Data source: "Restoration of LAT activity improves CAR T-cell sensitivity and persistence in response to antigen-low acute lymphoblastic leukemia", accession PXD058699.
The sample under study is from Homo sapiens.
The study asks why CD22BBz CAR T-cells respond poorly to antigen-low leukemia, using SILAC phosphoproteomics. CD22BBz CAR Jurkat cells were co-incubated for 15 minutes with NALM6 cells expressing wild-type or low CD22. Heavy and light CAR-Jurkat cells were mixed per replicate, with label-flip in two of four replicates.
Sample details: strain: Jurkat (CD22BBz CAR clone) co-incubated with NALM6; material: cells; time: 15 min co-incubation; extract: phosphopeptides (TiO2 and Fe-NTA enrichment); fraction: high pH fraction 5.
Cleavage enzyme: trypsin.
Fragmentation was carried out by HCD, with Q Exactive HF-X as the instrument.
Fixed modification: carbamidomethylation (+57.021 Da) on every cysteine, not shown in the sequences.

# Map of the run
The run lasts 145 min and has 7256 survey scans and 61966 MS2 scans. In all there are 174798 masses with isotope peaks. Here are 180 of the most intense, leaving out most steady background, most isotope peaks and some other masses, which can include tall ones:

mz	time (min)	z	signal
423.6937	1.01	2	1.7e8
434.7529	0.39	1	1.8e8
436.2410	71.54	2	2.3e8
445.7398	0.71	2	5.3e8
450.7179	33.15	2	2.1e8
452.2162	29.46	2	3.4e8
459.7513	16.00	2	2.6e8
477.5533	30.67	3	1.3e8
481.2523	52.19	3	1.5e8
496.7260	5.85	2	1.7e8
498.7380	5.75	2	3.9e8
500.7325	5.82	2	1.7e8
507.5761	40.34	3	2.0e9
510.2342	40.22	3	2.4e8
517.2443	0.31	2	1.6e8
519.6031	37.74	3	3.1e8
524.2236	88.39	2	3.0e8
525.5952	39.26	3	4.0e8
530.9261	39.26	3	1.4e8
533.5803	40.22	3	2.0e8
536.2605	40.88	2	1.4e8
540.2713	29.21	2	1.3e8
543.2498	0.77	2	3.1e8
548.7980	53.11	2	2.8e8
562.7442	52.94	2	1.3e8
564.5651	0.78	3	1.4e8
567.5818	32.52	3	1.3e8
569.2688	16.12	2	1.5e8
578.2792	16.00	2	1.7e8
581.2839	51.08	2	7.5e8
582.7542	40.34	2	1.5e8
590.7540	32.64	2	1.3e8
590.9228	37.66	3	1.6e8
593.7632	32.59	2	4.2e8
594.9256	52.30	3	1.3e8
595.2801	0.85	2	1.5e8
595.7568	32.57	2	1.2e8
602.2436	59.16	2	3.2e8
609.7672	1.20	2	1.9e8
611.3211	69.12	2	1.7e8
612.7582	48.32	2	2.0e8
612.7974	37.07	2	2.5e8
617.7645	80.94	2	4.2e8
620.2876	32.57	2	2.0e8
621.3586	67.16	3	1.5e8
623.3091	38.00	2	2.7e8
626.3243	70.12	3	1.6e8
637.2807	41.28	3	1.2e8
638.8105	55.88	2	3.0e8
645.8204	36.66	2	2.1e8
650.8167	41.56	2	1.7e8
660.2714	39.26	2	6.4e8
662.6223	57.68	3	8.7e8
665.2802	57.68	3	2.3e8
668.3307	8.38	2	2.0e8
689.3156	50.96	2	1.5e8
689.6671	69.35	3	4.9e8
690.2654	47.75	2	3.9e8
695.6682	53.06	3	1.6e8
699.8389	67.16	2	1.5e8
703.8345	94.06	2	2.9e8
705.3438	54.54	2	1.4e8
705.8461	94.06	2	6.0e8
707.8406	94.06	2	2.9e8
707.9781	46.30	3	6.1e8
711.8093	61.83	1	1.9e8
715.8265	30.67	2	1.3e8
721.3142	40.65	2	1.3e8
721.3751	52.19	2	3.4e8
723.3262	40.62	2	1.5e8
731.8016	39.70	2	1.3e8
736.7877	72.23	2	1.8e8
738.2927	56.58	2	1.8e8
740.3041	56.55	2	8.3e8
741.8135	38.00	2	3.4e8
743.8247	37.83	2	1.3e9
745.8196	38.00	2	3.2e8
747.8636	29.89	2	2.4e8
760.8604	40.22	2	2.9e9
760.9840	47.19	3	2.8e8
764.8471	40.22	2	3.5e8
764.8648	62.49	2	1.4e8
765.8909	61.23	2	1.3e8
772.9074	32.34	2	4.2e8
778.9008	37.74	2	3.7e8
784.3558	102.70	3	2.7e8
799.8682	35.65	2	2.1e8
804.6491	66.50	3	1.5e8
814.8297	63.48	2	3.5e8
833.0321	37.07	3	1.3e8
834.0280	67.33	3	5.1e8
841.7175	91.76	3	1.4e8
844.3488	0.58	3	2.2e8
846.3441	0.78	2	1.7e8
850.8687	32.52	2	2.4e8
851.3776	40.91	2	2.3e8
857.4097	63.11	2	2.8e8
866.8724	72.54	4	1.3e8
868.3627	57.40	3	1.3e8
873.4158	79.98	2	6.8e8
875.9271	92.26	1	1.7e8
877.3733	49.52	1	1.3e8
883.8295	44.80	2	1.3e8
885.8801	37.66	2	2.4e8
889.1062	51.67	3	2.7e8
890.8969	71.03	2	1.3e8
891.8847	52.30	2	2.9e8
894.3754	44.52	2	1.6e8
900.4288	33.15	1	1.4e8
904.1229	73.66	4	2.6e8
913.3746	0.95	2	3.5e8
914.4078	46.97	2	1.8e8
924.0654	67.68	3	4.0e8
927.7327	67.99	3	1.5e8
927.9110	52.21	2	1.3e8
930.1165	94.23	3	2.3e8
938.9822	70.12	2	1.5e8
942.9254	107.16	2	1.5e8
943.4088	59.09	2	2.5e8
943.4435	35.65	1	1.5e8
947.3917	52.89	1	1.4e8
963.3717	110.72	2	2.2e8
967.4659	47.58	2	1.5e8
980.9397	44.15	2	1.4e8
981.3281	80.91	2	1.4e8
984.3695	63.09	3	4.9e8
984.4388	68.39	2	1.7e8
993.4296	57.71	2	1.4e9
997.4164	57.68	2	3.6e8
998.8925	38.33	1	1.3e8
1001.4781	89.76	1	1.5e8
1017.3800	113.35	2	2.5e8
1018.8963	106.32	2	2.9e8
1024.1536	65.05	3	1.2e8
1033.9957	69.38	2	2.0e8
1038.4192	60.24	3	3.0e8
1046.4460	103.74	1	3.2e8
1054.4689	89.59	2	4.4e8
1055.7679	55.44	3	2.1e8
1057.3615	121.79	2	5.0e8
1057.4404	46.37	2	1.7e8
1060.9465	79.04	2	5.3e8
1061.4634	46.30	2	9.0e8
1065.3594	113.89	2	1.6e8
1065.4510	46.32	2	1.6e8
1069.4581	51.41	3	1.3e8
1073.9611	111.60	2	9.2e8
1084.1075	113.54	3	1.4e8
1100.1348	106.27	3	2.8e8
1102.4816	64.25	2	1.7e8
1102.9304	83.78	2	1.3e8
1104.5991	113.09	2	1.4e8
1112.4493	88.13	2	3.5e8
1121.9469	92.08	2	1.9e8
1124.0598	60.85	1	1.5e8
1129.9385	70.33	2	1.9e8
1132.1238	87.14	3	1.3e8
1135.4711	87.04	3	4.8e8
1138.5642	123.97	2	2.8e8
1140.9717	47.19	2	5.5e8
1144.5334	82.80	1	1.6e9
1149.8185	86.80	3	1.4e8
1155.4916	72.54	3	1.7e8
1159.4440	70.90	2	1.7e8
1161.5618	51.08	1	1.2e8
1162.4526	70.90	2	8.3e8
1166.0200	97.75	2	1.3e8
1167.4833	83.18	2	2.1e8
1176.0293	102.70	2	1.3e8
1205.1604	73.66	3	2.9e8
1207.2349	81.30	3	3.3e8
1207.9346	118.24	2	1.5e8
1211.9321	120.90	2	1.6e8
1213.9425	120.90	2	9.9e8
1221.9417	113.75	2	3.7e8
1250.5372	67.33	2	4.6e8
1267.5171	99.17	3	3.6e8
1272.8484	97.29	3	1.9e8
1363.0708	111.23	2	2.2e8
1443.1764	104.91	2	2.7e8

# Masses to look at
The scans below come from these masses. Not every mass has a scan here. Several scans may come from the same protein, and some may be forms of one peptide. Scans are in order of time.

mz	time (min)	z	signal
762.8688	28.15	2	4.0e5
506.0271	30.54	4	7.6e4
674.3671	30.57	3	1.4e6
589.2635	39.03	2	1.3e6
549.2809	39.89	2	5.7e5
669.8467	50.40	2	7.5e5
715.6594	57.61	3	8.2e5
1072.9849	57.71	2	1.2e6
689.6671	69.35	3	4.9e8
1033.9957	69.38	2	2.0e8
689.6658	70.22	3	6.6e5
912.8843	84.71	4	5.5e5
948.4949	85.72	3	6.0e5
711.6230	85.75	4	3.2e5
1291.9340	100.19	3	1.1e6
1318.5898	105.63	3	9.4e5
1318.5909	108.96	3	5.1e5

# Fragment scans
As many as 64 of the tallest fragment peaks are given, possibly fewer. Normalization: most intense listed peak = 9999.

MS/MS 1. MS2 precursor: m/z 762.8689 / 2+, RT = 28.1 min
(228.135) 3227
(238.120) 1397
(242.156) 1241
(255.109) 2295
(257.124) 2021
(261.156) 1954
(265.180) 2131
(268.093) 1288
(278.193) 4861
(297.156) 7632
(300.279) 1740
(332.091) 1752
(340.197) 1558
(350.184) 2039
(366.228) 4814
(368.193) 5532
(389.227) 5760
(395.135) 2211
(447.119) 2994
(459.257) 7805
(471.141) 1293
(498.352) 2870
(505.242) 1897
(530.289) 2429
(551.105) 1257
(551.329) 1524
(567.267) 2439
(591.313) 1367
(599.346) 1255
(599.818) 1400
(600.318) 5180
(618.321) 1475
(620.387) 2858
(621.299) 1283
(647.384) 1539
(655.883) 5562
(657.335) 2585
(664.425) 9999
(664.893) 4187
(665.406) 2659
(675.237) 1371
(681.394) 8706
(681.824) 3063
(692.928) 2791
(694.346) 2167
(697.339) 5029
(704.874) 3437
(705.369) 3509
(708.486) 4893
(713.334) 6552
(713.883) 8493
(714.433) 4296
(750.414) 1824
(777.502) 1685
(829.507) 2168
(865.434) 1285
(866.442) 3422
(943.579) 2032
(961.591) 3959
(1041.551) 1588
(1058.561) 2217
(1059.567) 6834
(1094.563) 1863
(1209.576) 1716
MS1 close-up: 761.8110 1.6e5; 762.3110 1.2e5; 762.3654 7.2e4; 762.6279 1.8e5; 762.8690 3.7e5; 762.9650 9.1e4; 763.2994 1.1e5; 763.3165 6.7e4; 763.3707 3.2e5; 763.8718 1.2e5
Candidate: INS(ph)APSS(ph)PIK(+4)TNK(+4)
Confidence in the match: confident
Explained peaks:
y2 +NK(+4): 265.180
y3 +T: 366.228
y4 +K(+4): 498.352
y6 +PI: 708.486
y9 +PSS(ph): 1059.567
y9++: 530.289
b2 +IN: 228.135
b3 +S(ph): 395.135
y7-H3PO4: 777.502
y9-H3PO4: 961.591
y9-H2O: 1041.551
y11-H3PO4++: 600.318
y12-H3PO4++: 657.335
b3-H3PO4: 297.156
b4-H3PO4: 368.193
precursor-H3PO4++: 713.883
internal PSS(ph)PIK(+4): 694.346

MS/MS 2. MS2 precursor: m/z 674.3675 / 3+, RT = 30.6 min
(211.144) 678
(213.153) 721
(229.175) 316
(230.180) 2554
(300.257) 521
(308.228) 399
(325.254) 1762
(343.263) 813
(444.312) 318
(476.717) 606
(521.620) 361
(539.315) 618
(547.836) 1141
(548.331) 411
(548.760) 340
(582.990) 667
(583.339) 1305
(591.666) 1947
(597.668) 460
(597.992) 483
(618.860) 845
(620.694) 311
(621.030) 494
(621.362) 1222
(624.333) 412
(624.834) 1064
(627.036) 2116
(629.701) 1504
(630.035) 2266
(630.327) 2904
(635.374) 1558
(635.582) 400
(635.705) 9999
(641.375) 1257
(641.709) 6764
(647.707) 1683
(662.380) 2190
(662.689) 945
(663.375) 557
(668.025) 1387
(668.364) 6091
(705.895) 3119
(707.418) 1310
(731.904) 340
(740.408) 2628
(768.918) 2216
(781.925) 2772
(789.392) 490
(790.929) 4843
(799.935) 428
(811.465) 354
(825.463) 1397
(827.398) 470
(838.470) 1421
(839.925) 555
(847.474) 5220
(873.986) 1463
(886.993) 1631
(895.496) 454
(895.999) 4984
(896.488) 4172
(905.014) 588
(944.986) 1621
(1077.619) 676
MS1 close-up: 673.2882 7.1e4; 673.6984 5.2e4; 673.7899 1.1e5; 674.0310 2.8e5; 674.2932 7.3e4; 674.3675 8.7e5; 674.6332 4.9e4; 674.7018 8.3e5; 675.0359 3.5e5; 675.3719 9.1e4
Candidate: K(+4)PLTS(ph)SSAAPQR(+6)PISTQR(+6)
Confidence in the match: fairly confident
Explained peaks:
y6: 707.418
y9++ +PQR(+6): 547.836
y10++ +A: 583.339
y11++ +A: 618.860
y12++ +S: 662.380
y13++ +S: 705.895
y14++ +S(ph): 789.392
y15++ +T: 839.925
y17++ +PL: 944.986
y17+++: 630.327
b2 +K(+4)P: 230.180
b3 +L: 343.263
b4 +T: 444.312
y9-NH3: 1077.619
y9-NH3++: 539.315
y14-H3PO4++: 740.408
y15-H3PO4++: 790.929
y16-H3PO4++: 847.474
y17-H3PO4++: 895.999
b2-NH3: 213.153
b3-H2O: 325.254
precursor-H3PO4+++: 641.709
precursor-H2O+++: 668.364
internal PL: 211.144

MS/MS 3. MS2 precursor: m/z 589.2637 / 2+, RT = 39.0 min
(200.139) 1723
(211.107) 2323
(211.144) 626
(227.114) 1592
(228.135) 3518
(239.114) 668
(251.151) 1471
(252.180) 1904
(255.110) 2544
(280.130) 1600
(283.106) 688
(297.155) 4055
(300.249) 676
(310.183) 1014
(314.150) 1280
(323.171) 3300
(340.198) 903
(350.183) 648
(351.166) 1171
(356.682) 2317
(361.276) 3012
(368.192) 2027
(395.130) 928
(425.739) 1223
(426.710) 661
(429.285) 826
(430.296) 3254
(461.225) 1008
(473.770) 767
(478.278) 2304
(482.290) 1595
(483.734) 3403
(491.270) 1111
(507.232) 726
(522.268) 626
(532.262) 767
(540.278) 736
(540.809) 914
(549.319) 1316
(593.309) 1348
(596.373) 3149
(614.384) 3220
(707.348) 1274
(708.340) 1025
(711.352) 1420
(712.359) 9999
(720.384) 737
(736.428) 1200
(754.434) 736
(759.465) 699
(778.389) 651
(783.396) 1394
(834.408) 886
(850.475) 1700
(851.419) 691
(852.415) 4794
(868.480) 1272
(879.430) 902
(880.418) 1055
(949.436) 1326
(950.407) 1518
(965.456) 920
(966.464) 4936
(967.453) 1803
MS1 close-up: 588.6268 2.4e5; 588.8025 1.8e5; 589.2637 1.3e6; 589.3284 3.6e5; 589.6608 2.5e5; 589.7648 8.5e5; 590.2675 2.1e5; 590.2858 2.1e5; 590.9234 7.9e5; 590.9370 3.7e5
Against scan 1, this peptide measures about 347.21 Da lighter. Shared peaks include that scan's b2 and b3. Shifted by that mass, divided by the ion's charge: scan 1's y6 to 361.276 (y3 here), y9 to 712.359 (y6 here), y9++ to 356.682 (y6++ here).
Candidate: INS(ph)APSS(ph)PIK(+4)
Confidence in the match: fairly confident
Explained peaks:
y3 +PIK(+4): 361.276
y6 +PSS(ph): 712.359
y6++: 356.682
y7 +A: 783.396
b2 +IN: 228.135
b3 +S(ph): 395.130
y4-H3PO4: 430.296
y6-H3PO4: 614.384
y8-H3PO4: 852.415
y8-H3PO4++: 426.710
y9-H3PO4: 966.464
y9-H3PO4++: 483.734
b2-NH3: 211.107
b3-H3PO4: 297.155
b4-H3PO4: 368.192
a2: 200.139
precursor-H3PO4++: 540.278
internal PI: 211.144

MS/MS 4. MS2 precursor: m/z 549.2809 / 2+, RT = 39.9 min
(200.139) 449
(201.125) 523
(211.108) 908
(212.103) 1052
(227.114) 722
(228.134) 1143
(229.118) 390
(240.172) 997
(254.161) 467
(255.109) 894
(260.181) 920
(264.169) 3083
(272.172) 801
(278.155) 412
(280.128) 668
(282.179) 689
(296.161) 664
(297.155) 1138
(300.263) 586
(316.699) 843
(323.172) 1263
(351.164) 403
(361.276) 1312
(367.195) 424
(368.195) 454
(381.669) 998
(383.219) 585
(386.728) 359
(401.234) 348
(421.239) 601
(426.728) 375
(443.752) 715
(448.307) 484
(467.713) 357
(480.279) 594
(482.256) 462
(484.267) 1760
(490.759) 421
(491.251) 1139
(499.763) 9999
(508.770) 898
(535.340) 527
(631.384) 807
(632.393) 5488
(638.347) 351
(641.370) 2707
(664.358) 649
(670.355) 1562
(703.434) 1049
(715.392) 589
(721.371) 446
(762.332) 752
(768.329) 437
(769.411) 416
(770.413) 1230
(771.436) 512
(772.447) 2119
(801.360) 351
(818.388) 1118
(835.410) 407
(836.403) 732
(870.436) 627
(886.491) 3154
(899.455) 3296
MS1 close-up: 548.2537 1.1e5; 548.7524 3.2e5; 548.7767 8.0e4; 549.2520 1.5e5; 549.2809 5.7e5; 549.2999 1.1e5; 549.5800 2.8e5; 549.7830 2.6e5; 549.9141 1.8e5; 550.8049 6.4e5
Relative to scan 3, the neutral mass is about 79.97 Da lighter. Recurring here: that scan's b2 and y3. Shifted by that mass, divided by the ion's charge: that scan's y6 to 632.393, y6++ to 316.699, y7 to 703.434.
Candidate: INS(ph)APSSPIK(+4)
Confidence in the match: confident
Explained peaks:
y3 +PIK(+4): 361.276
y4 +S: 448.307
y5 +S: 535.340
y6 +P: 632.393
y6++: 316.699
y7 +A: 703.434
y8 +S(ph): 870.436
b2 +IN: 228.134
y8-H3PO4: 772.447
y8-H3PO4++: 386.728
y9-H3PO4: 886.491
y9-H3PO4++: 443.752
b2-NH3: 211.108
b3-H3PO4: 297.155
b4-H3PO4: 368.195
a2: 200.139

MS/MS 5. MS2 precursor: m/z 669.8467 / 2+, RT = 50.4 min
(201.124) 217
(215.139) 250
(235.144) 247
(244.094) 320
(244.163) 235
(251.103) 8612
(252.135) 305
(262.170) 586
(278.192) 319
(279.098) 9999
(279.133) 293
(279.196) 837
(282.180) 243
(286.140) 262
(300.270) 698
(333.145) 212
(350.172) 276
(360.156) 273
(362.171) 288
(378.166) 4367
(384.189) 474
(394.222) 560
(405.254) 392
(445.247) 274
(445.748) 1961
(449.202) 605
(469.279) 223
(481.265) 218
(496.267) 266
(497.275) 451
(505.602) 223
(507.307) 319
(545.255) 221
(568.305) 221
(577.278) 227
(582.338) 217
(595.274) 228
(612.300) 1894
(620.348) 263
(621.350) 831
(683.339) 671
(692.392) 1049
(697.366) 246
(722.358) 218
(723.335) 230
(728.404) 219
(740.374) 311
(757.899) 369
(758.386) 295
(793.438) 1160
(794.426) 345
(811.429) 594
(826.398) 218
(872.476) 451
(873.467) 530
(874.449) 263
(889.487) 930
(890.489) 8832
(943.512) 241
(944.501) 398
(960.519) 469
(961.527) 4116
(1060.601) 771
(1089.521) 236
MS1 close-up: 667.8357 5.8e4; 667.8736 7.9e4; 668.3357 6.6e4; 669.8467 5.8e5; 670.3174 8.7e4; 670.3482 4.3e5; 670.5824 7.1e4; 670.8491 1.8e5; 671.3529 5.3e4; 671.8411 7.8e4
Candidate: DYVAPTANLDQK(+4)
Confidence in the match: confident
Explained peaks:
y2 +QK(+4): 279.196
y3 +D: 394.222
y4 +L: 507.307
y5 +N: 621.350
y6 +A: 692.392
y7 +T: 793.438
y8 +P: 890.489
y8++: 445.748
y9 +A: 961.527
y9++: 481.265
y10 +V: 1060.601
b2 +DY: 279.098
b3 +V: 378.166
b4 +A: 449.202
y2-NH3: 262.170
y8-H2O: 872.476
y8-NH3: 873.467
y9-H2O: 943.512
y9-NH3: 944.501
b3-H2O: 360.156
a2: 251.103
a3: 350.172
internal DQ: 244.094
internal PTAN: 384.189
internal PTANL: 497.275
internal PTANLD: 612.300

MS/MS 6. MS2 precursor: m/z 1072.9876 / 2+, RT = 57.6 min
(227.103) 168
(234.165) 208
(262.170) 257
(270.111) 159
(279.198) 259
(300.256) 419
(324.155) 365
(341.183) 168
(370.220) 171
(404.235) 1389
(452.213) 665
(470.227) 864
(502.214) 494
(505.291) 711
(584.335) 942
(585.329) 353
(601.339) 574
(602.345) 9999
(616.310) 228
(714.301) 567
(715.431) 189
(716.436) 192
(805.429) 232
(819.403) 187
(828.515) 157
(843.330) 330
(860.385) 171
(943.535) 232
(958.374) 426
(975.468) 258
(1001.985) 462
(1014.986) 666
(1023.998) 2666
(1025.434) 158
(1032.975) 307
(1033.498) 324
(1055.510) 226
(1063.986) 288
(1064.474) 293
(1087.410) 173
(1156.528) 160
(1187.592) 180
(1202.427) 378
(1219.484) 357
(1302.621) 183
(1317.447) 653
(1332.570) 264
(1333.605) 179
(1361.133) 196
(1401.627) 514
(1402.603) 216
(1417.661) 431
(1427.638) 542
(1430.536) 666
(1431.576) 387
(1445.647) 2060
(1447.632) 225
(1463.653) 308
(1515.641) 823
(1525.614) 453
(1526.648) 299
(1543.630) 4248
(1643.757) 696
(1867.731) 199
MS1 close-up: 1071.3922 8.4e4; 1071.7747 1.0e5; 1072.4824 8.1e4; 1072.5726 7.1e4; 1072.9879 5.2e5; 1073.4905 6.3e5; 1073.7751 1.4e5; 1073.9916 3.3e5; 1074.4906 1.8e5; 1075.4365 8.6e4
Candidate: AR(+6)TS(ph)PDEDEDDLLPPEQK(+4)
Confidence in the match: fairly confident
Next best: AR(+6)T(ph)SPDEDEDDLLPPEQK(+4) [doubtful]
Same sequence; the site is what is uncertain.
Explained peaks (top candidate):
y2 +QK(+4): 279.198
y4 +PE: 505.291
y5 +P: 602.345
y6 +L: 715.431
y7 +L: 828.515
y8 +D: 943.535
y10 +ED: 1187.592
y11 +D: 1302.621
y14 +PDE: 1643.757
b2 +AR(+6): 234.165
b4 +TS(ph): 502.214
b6 +PD: 714.301
b7 +E: 843.330
b8 +D: 958.374
b9 +E: 1087.410
b10 +D: 1202.427
b11 +D: 1317.447
b12 +L: 1430.536
b13 +L: 1543.630
y2-NH3: 262.170
y5-H2O: 584.335
y5-NH3: 585.329
b4-H3PO4: 404.235
b6-H3PO4: 616.310
b8-H3PO4: 860.385
b11-H3PO4: 1219.484
b12-H3PO4: 1332.570
b13-H3PO4: 1445.647
b13-H2O: 1525.614
precursor-H3PO4++: 1023.998
precursor-H2O++: 1063.986
precursor-NH3++: 1064.474
internal PE: 227.103
internal PPE: 324.155
internal PPEQ: 452.213

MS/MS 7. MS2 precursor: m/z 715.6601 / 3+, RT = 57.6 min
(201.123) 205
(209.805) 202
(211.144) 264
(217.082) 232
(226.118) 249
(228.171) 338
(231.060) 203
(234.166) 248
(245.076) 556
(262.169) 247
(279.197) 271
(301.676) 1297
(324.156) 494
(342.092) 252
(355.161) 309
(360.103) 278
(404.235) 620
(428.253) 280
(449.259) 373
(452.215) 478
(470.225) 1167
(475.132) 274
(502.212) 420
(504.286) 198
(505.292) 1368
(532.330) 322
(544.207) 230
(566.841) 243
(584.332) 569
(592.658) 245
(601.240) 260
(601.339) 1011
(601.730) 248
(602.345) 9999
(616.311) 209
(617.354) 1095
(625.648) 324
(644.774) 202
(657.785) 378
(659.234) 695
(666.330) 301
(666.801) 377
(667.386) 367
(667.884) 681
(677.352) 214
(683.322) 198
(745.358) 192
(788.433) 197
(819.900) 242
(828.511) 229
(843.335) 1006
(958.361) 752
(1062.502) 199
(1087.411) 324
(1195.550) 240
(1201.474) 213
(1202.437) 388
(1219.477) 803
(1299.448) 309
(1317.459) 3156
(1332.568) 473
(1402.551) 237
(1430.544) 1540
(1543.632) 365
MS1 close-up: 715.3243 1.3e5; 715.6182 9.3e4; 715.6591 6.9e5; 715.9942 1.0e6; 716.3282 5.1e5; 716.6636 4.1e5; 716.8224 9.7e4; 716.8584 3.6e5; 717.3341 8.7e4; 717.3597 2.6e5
The same neutral mass as scan 6, in a different charge state and at about the same time. Shared peaks include scan 6's b10, b11, b12, b13, y2, y4, y5 and y7.
Candidate: AR(+6)TS(ph)PDEDEDDLLPPEQK(+4)
Confidence in the match: fairly confident
Next best: AR(+6)T(ph)SPDEDEDDLLPPEQK(+4) [doubtful]
Same sequence; the site is what is uncertain.
Explained peaks (top candidate):
y2 +QK(+4): 279.197
y4 +PE: 505.292
y5 +P: 602.345
y5++: 301.676
y7 +LL: 828.511
b2 +AR(+6): 234.166
b4 +TS(ph): 502.212
b7 +PDE: 843.335
b8 +D: 958.361
b9 +E: 1087.411
b9++: 544.207
b10 +D: 1202.437
b11 +D: 1317.459
b11++: 659.234
b12 +L: 1430.544
b13 +L: 1543.632
y2-NH3: 262.169
y5-H2O: 584.332
b4-H3PO4: 404.235
b6-H3PO4: 616.311
b7-H3PO4: 745.358
b11-H3PO4: 1219.477
b11-H2O: 1299.448
b12-H3PO4: 1332.568
a12: 1402.551
internal LP: 211.144
internal DE-CO: 217.082
internal DD: 231.060
internal DE: 245.076
internal PPE: 324.156
internal DED-H2O: 342.092
internal PEQ: 355.161
internal DED: 360.103
internal PPEQ: 452.215
internal DEDD: 475.132

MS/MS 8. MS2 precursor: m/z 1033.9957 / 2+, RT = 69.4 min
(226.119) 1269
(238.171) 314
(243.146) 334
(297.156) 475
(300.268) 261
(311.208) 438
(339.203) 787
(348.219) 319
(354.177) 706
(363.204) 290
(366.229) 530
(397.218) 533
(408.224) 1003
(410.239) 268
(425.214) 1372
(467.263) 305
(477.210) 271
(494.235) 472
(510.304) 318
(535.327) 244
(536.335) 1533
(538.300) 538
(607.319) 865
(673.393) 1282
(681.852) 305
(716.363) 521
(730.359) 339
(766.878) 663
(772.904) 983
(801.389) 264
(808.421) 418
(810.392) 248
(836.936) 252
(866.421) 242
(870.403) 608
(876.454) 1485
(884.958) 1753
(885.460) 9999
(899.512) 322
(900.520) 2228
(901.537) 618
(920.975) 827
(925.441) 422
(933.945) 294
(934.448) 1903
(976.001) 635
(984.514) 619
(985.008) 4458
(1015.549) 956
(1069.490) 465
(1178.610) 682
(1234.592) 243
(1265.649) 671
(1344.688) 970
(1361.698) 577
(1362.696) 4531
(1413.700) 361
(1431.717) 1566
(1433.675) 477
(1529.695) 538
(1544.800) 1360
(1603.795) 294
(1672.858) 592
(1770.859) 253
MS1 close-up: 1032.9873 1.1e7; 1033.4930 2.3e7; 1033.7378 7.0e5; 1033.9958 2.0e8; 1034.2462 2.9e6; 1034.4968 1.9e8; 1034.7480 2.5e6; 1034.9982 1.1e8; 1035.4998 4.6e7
Candidate: AGAPGALS(ph)PSYDGGLHGLQSK(+4)
Confidence in the match: confident
Explained peaks:
y2 +SK(+4): 238.171
y3 +Q: 366.229
y5 +GL: 536.335
y6 +H: 673.393
y9 +GGL: 900.520
y10 +D: 1015.549
y11 +Y: 1178.610
y12 +S: 1265.649
y13 +P: 1362.696
y13++: 681.852
y14 +S(ph): 1529.695
y18++: 934.448
b4: 297.156
b5 +G: 354.177
b6 +A: 425.214
b7 +L: 538.300
y3-H2O: 348.219
y13-H2O: 1344.688
y14-H3PO4: 1431.717
y14-H3PO4++: 716.363
y15-H3PO4: 1544.800
y15-H3PO4++: 772.904
y16-H3PO4++: 808.421
y17-H3PO4: 1672.858
y17-H3PO4++: 836.936
y18-H3PO4++: 885.460
y18-H2O++: 925.441
y19-H3PO4++: 920.975
b8-H3PO4: 607.319
b12-H3PO4: 1069.490
b16-H3PO4: 1433.675
b18-H3PO4: 1603.795
b19-H3PO4++: 866.421
a6: 397.218
a7: 510.304
precursor-H3PO4++: 985.008
internal GAP: 226.119
internal PGAL: 339.203

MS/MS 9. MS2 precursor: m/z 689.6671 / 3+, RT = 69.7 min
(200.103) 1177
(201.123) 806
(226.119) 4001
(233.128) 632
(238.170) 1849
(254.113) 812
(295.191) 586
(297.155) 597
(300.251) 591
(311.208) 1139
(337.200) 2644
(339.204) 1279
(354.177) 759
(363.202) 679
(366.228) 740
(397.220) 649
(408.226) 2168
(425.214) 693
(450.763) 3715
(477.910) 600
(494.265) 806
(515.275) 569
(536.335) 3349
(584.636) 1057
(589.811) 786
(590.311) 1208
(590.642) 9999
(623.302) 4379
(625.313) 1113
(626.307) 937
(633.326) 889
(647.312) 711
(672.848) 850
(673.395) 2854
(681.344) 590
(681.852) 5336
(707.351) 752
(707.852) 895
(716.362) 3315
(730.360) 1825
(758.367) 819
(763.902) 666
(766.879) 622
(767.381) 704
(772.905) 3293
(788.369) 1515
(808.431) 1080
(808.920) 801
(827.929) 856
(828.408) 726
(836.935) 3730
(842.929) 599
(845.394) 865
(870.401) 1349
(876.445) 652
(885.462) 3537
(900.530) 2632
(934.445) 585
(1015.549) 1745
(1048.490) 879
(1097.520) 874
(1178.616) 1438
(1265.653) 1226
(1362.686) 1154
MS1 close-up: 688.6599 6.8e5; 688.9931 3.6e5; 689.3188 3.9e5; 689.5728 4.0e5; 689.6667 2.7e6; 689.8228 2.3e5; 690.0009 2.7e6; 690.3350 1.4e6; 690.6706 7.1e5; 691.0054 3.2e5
The same neutral mass as scan 8, at another charge and at about the same time. Recurring here: scan 8's y6, y9, y10, y11, y12, y13, y13++ and y18++.
Candidate: AGAPGALS(ph)PSYDGGLHGLQSK(+4)
Confidence in the match: confident
Explained peaks:
y2 +SK(+4): 238.170
y3 +Q: 366.228
y5 +GL: 536.335
y6 +H: 673.395
y6++: 337.200
y9 +GGL: 900.530
y9++: 450.763
y10 +D: 1015.549
y11 +Y: 1178.616
y11++: 589.811
y12 +S: 1265.653
y12++: 633.326
y13 +P: 1362.686
y13++: 681.852
y18++: 934.445
y18+++: 623.302
b3 +AGA: 200.103
b4 +P: 297.155
b5 +G: 354.177
b6 +A: 425.214
y13-H2O++: 672.848
y14-H3PO4++: 716.362
y15-H3PO4++: 772.905
y16-H3PO4++: 808.431
y17-H3PO4++: 836.935
y18-H3PO4++: 885.462
a6: 397.220
internal GAP: 226.119
internal PGAL: 339.204

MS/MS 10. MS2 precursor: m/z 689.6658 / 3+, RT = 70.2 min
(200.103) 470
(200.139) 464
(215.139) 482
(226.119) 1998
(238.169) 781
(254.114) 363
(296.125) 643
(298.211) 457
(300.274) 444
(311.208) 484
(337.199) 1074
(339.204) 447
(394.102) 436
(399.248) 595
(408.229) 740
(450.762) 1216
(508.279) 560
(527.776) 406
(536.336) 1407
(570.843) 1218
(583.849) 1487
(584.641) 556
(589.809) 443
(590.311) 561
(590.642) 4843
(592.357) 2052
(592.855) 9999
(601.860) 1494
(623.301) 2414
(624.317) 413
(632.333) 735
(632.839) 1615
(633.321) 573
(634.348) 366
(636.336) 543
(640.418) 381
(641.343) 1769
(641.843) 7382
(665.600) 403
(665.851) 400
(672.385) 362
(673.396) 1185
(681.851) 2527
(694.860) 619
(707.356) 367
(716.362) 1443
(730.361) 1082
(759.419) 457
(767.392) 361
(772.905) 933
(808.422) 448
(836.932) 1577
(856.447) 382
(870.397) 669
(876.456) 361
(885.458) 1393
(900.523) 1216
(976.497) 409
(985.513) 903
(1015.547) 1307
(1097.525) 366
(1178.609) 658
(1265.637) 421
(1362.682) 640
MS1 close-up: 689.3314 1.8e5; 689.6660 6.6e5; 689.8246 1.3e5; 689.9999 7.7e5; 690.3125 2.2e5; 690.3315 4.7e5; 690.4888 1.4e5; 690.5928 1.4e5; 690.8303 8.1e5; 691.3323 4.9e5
Same neutral mass as scan 8, in a different charge state. The peaks in common include that scan's y5, y6, y9, y10, y11, y12, y13 and y13++.
Candidate: AGAPGALS(ph)PSYDGGLHGLQSK(+4)
Confidence in the match: confident
Explained peaks:
y2 +SK(+4): 238.169
y5 +GLQ: 536.336
y6 +H: 673.396
y6++: 337.199
y9 +GGL: 900.523
y9++: 450.762
y10 +D: 1015.547
y10++: 508.279
y11 +Y: 1178.609
y11++: 589.809
y12 +S: 1265.637
y12++: 633.321
y13 +P: 1362.682
y13++: 681.851
y18+++: 623.301
b3 +AGA: 200.103
y12-H2O++: 624.317
y14-H3PO4++: 716.362
y15-H3PO4++: 772.905
y16-H3PO4++: 808.422
y17-H3PO4++: 836.932
y18-H3PO4++: 885.458
internal GAP: 226.119
internal PGAL: 339.204
y11++ isotope: 590.311

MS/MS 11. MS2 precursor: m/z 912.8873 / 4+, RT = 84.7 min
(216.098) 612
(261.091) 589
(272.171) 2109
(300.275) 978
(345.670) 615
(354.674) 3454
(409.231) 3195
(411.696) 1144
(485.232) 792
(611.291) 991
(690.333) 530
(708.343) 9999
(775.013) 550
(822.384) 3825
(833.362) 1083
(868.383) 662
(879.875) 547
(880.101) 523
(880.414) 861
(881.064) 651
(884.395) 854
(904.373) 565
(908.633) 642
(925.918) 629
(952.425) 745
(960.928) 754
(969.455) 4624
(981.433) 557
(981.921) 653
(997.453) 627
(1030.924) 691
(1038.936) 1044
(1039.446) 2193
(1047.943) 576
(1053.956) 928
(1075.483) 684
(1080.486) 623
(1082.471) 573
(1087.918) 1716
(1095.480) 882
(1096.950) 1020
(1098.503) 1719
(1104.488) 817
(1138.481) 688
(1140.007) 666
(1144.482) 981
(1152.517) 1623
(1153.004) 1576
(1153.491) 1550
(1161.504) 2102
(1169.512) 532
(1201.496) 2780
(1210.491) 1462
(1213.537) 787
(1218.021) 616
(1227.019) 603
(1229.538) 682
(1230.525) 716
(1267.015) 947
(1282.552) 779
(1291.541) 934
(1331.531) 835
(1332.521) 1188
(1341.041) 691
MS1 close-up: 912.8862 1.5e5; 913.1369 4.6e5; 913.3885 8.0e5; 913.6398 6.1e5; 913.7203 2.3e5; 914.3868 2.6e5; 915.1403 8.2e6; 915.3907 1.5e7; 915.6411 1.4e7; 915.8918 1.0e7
Candidate: EDT(ph)GCNLQHISDRENIDDLNMEFNPSDHPR
Confidence in the match: tentative
Next best: EDTGCNLQHIS(ph)DRENIDDLNMEFNPSDHPR [tentative]
Same sequence; the site is what is uncertain.
Explained peaks (top candidate):
y2 +PR: 272.171
y3 +H: 409.231
y5 +SD: 611.291
y6 +P: 708.343
y6++: 354.674
y7 +N: 822.384
y7++: 411.696
y8 +F: 969.455
y8++: 485.232
y9 +E: 1098.503
y10 +M: 1229.538
y22+++: 884.395
b16++: 981.921
b18++ +DD: 1096.950
b19++ +L: 1153.491
b20++ +N: 1210.491
y6-H2O: 690.333
y6-H2O++: 345.670
y8-NH3: 952.425
y9-H2O: 1080.486
b18-H3PO4++: 1047.943
b18-H2O++: 1087.918
b19-H3PO4++: 1104.488
b19-H2O++: 1144.482
b20-H3PO4++: 1161.504
b20-H2O++: 1201.496
b21-H3PO4++: 1227.019
b21-H2O++: 1267.015
b22-H3PO4++: 1291.541
b22-H2O++: 1331.531
precursor-NH3++++: 908.633
internal ME: 261.091

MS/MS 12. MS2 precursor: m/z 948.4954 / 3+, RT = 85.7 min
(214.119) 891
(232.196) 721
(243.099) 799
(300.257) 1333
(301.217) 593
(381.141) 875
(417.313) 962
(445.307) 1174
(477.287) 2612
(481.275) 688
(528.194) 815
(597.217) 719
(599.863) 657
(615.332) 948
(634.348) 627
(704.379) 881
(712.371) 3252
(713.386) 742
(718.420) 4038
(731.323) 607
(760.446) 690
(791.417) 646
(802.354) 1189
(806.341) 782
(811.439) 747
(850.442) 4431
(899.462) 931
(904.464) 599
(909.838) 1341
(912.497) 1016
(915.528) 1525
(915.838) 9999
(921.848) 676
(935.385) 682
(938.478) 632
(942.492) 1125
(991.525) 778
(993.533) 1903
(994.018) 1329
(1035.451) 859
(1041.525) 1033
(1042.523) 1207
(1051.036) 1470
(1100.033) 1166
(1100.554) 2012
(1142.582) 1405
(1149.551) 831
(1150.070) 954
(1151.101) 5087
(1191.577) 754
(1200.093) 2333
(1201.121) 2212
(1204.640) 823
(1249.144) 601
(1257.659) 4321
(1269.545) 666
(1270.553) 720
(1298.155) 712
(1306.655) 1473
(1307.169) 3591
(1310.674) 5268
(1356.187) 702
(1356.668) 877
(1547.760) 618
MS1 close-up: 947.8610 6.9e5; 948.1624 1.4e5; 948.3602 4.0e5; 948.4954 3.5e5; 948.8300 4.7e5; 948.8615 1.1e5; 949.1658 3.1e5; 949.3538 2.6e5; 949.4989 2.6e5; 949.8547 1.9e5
Candidate: K(+4)VNVTVDYIR(+6)PAS(ph)PATETVPAFSER(+6)
Confidence in the match: confident
Explained peaks:
y6: 712.371
y7 +V: 811.439
y8 +T: 912.497
y9 +E: 1041.525
y10 +T: 1142.582
y12 +PA: 1310.674
y18++: 1042.523
y19++ +D: 1100.033
y20++ +V: 1149.551
y21++ +T: 1200.093
y23++ +NV: 1306.655
y24++ +V: 1356.187
b2 +K(+4)V: 232.196
b4 +NV: 445.307
b7 +TVD: 760.446
b10++ +YIR(+6): 599.863
y15-H3PO4: 1547.760
y18-H3PO4++: 993.533
y19-H3PO4++: 1051.036
y20-H3PO4++: 1100.554
y21-H3PO4++: 1151.101
y21-NH3++: 1191.577
y23-H3PO4++: 1257.659
y23-NH3++: 1298.155
y24-H3PO4++: 1307.169
b13-H3PO4++: 718.420
a4: 417.313
precursor-H3PO4+++: 915.838
precursor-H2O+++: 942.492
internal VN: 214.119

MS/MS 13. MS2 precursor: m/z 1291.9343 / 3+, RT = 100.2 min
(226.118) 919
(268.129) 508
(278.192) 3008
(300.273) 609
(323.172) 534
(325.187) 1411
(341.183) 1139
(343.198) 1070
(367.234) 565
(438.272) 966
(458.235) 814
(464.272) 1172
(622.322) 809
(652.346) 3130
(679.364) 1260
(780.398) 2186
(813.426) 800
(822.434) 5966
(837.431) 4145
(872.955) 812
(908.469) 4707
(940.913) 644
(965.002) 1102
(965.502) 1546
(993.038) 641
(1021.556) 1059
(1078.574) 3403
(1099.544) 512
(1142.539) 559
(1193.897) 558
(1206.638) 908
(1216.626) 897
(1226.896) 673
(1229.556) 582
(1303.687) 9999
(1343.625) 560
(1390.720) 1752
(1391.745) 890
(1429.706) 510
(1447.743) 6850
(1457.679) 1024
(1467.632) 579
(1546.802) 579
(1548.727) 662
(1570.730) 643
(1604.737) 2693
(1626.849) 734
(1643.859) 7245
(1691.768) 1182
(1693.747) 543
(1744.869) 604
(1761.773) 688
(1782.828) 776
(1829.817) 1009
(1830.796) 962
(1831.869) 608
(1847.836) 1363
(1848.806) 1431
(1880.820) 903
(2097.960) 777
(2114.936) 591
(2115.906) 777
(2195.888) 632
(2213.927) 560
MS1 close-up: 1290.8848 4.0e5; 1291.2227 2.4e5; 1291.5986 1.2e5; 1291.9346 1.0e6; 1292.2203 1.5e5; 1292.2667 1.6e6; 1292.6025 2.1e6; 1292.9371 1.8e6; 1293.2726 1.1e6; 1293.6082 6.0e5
Candidate: ALASIYSPDHSSNNFSSS(ph)PSTPVGSPQGLAGTSQWPR(+6)
Confidence in the match: leaning
Next best: ALASIYSPDHSSNNFSS(ph)SPSTPVGSPQGLAGTSQWPR(+6) [doubtful]
Same sequence; the site is what is uncertain.
Explained peaks (top candidate):
y2 +PR(+6): 278.192
y3 +W: 464.272
y5 +SQ: 679.364
y7 +GT: 837.431
y8 +A: 908.469
y9 +L: 1021.556
y10 +G: 1078.574
y11 +Q: 1206.638
y12 +P: 1303.687
y12++: 652.346
y13 +S: 1390.720
y14 +G: 1447.743
y15 +V: 1546.802
y16 +P: 1643.859
y16++: 822.434
y17++ +T: 872.955
y19++ +PS: 965.002
b4: 343.198
b11: 1142.539
b13 +SN: 1343.625
b14 +N: 1457.679
b15 +F: 1604.737
b16 +S: 1691.768
y16-NH3: 1626.849
y16-H2O++: 813.426
b4-H2O: 325.187
b5-H2O: 438.272
b17-NH3: 1761.773
b18-H3PO4: 1847.836
internal PQ: 226.118
internal PVGS: 341.183
y19++ isotope: 965.502

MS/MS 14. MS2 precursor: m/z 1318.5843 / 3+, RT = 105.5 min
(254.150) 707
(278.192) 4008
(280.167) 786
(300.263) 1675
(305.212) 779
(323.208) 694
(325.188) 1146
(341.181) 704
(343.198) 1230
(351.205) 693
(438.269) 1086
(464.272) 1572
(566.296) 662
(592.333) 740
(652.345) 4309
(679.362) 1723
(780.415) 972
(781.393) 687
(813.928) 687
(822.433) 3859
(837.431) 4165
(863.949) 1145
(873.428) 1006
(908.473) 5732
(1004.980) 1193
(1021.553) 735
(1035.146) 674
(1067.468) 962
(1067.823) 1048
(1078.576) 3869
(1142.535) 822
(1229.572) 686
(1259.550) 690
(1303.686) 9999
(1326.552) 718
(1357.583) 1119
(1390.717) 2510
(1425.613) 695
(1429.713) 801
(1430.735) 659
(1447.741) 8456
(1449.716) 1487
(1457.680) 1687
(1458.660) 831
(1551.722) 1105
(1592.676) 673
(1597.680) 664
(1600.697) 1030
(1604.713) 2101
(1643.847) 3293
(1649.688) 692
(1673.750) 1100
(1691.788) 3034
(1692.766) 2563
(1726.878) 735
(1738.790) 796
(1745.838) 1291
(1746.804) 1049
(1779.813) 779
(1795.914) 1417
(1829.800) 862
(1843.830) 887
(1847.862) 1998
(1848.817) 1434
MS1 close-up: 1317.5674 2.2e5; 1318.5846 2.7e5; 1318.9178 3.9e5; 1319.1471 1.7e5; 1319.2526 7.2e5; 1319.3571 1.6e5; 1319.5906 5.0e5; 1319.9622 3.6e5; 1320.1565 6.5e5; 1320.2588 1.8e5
Candidate: ALASIYSPDHSSNNFSSS(ph)PST(ph)PVGSPQGLAGTSQWPR(+6)
Confidence in the match: tentative
Next best: ALASIYSPDHSSNNFSSS(ph)PS(ph)TPVGSPQGLAGTSQWPR(+6) [doubtful]; ALASIYSPDHSSNNFSS(ph)SPST(ph)PVGSPQGLAGTSQWPR(+6) [doubtful]; ALASIYSPDHSSNNFS(ph)SSPST(ph)PVGSPQGLAGTSQWPR(+6) [doubtful]
Same sequence; the site is what is uncertain.
Explained peaks (top candidate):
y2 +PR(+6): 278.192
y3 +W: 464.272
y4 +Q: 592.333
y5 +S: 679.362
y6 +T: 780.415
y7 +G: 837.431
y8 +A: 908.473
y9 +L: 1021.553
y10 +G: 1078.576
y12 +PQ: 1303.686
y12++: 652.345
y13 +S: 1390.717
y14 +G: 1447.741
y16 +PV: 1643.847
y16++: 822.433
y19++ +PST(ph): 1004.980
b4: 343.198
b11: 1142.535
b12 +S: 1229.572
b14 +NN: 1457.680
y14-H2O: 1429.713
y16-NH3++: 813.928
y17-H3PO4: 1726.878
y17-H3PO4++: 863.949
b4-H2O: 325.188
b5-H2O: 438.269
b16-H2O: 1673.750
b35-H2O++: 1829.800
internal PVG: 254.150
internal PVGS: 341.181
internal PVGSPQ: 566.296

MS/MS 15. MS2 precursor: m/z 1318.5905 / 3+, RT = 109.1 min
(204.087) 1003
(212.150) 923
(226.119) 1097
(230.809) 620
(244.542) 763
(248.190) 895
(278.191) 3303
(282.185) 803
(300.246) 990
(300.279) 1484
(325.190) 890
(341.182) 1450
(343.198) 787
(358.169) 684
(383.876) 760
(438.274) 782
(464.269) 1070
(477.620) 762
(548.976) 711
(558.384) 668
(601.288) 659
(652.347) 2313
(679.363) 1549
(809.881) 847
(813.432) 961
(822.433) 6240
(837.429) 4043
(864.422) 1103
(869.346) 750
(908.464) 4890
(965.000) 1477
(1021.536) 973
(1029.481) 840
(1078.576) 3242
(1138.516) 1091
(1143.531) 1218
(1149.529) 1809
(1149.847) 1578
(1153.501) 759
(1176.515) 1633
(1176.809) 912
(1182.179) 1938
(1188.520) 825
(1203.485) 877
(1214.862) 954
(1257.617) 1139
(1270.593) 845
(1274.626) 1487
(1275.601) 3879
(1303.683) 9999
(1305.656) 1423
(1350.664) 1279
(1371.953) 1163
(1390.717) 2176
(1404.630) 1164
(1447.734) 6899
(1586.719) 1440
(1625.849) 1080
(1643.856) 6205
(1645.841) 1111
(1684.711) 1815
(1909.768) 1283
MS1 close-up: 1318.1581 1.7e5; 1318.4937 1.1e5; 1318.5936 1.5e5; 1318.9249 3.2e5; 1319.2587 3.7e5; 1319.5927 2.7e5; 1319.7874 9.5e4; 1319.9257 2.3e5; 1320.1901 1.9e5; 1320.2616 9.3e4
Candidate: ALASIYS(ph)PDHSSNNFSSS(ph)PSTPVGSPQGLAGTSQWPR(+6)
Confidence in the match: tentative
Next best: ALASIYS(ph)PDHSSNNFSS(ph)SPSTPVGSPQGLAGTSQWPR(+6) [doubtful]; ALASIYS(ph)PDHSSNNFS(ph)SSPSTPVGSPQGLAGTSQWPR(+6) [doubtful]
Same sequence; the site is what is uncertain.
Explained peaks (top candidate):
y2 +PR(+6): 278.191
y3 +W: 464.269
y5 +SQ: 679.363
y7 +GT: 837.429
y8 +A: 908.464
y10 +GL: 1078.576
y12 +PQ: 1303.683
y12++: 652.347
y13 +S: 1390.717
y14 +G: 1447.734
y16 +PV: 1643.856
y16++: 822.433
y19++ +PST: 965.000
b4: 343.198
b15: 1684.711
y16-H2O: 1625.849
y16-H2O++: 813.432
b4-H2O: 325.190
b5-H2O: 438.274
b15-H3PO4: 1586.719
internal PQ: 226.119
internal PVGS: 341.182

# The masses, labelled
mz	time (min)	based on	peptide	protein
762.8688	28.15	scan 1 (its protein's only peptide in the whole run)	INS(ph)APSS(ph)PIK(+4)TNK(+4)	E2F8 (rests on one peptide)
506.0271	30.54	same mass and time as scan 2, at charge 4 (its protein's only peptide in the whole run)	K(+4)PLTS(ph)SSAAPQR(+6)PISTQR(+6)	MAPRE1 (rests on one peptide)
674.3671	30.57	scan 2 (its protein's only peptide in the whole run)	K(+4)PLTS(ph)SSAAPQR(+6)PISTQR(+6)	MAPRE1 (rests on one peptide)
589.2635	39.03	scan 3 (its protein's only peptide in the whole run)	INS(ph)APSS(ph)PIK(+4)	E2F8 (rests on one peptide)
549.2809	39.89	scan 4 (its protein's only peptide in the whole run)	INS(ph)APSSPIK(+4)	E2F8 (rests on one peptide)
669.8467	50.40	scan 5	DYVAPTANLDQK(+4)	SND1
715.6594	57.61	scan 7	AR(+6)TS(ph)PDEDEDDLLPPEQK(+4) (site uncertain)	TCF3
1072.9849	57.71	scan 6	AR(+6)TS(ph)PDEDEDDLLPPEQK(+4) (site uncertain)	TCF3
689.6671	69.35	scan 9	AGAPGALS(ph)PSYDGGLHGLQSK(+4)	TCF3
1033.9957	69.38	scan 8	AGAPGALS(ph)PSYDGGLHGLQSK(+4)	TCF3
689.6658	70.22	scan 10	AGAPGALS(ph)PSYDGGLHGLQSK(+4)	TCF3
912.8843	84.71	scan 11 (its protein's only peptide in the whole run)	EDT(ph)GCNLQHISDRENIDDLNMEFNPSDHPR (site uncertain)	CCNY (rests on one peptide)
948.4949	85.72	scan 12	K(+4)VNVTVDYIR(+6)PAS(ph)PATETVPAFSER(+6)	SND1
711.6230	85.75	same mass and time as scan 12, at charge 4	K(+4)VNVTVDYIR(+6)PAS(ph)PATETVPAFSER(+6)	SND1
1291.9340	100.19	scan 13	ALASIYSPDHSSNNFSSS(ph)PSTPVGSPQGLAGTSQWPR(+6) (site uncertain)	TCF3
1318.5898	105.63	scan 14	ALASIYSPDHSSNNFSSS(ph)PST(ph)PVGSPQGLAGTSQWPR(+6) (uncertain)	TCF3, if the peptide is right
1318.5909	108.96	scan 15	ALASIYS(ph)PDHSSNNFSSS(ph)PSTPVGSPQGLAGTSQWPR(+6) (only a guess)	TCF3, if the peptide is right

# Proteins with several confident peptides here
- Scans 1, 3 and 4: 2 peptides of Transcription factor E2F8 (E2F8, A0AVK6). These scans cover residues 411-423 of its 867 residues.
- Scans 5 and 12: 2 peptides of Staphylococcal nuclease domain-containing protein 1 (SND1, Q7KZF4). These scans cover residues 328-339 and 414-438 of its 910 residues.
- Scans 6, 7, 8, 9, 10 and 13: 3 peptides of Transcription factor E2-alpha (TCF3, P15923). These scans cover residues 335-392 and 526-543 of its 654 residues. Scans 14 and 15 may belong here too.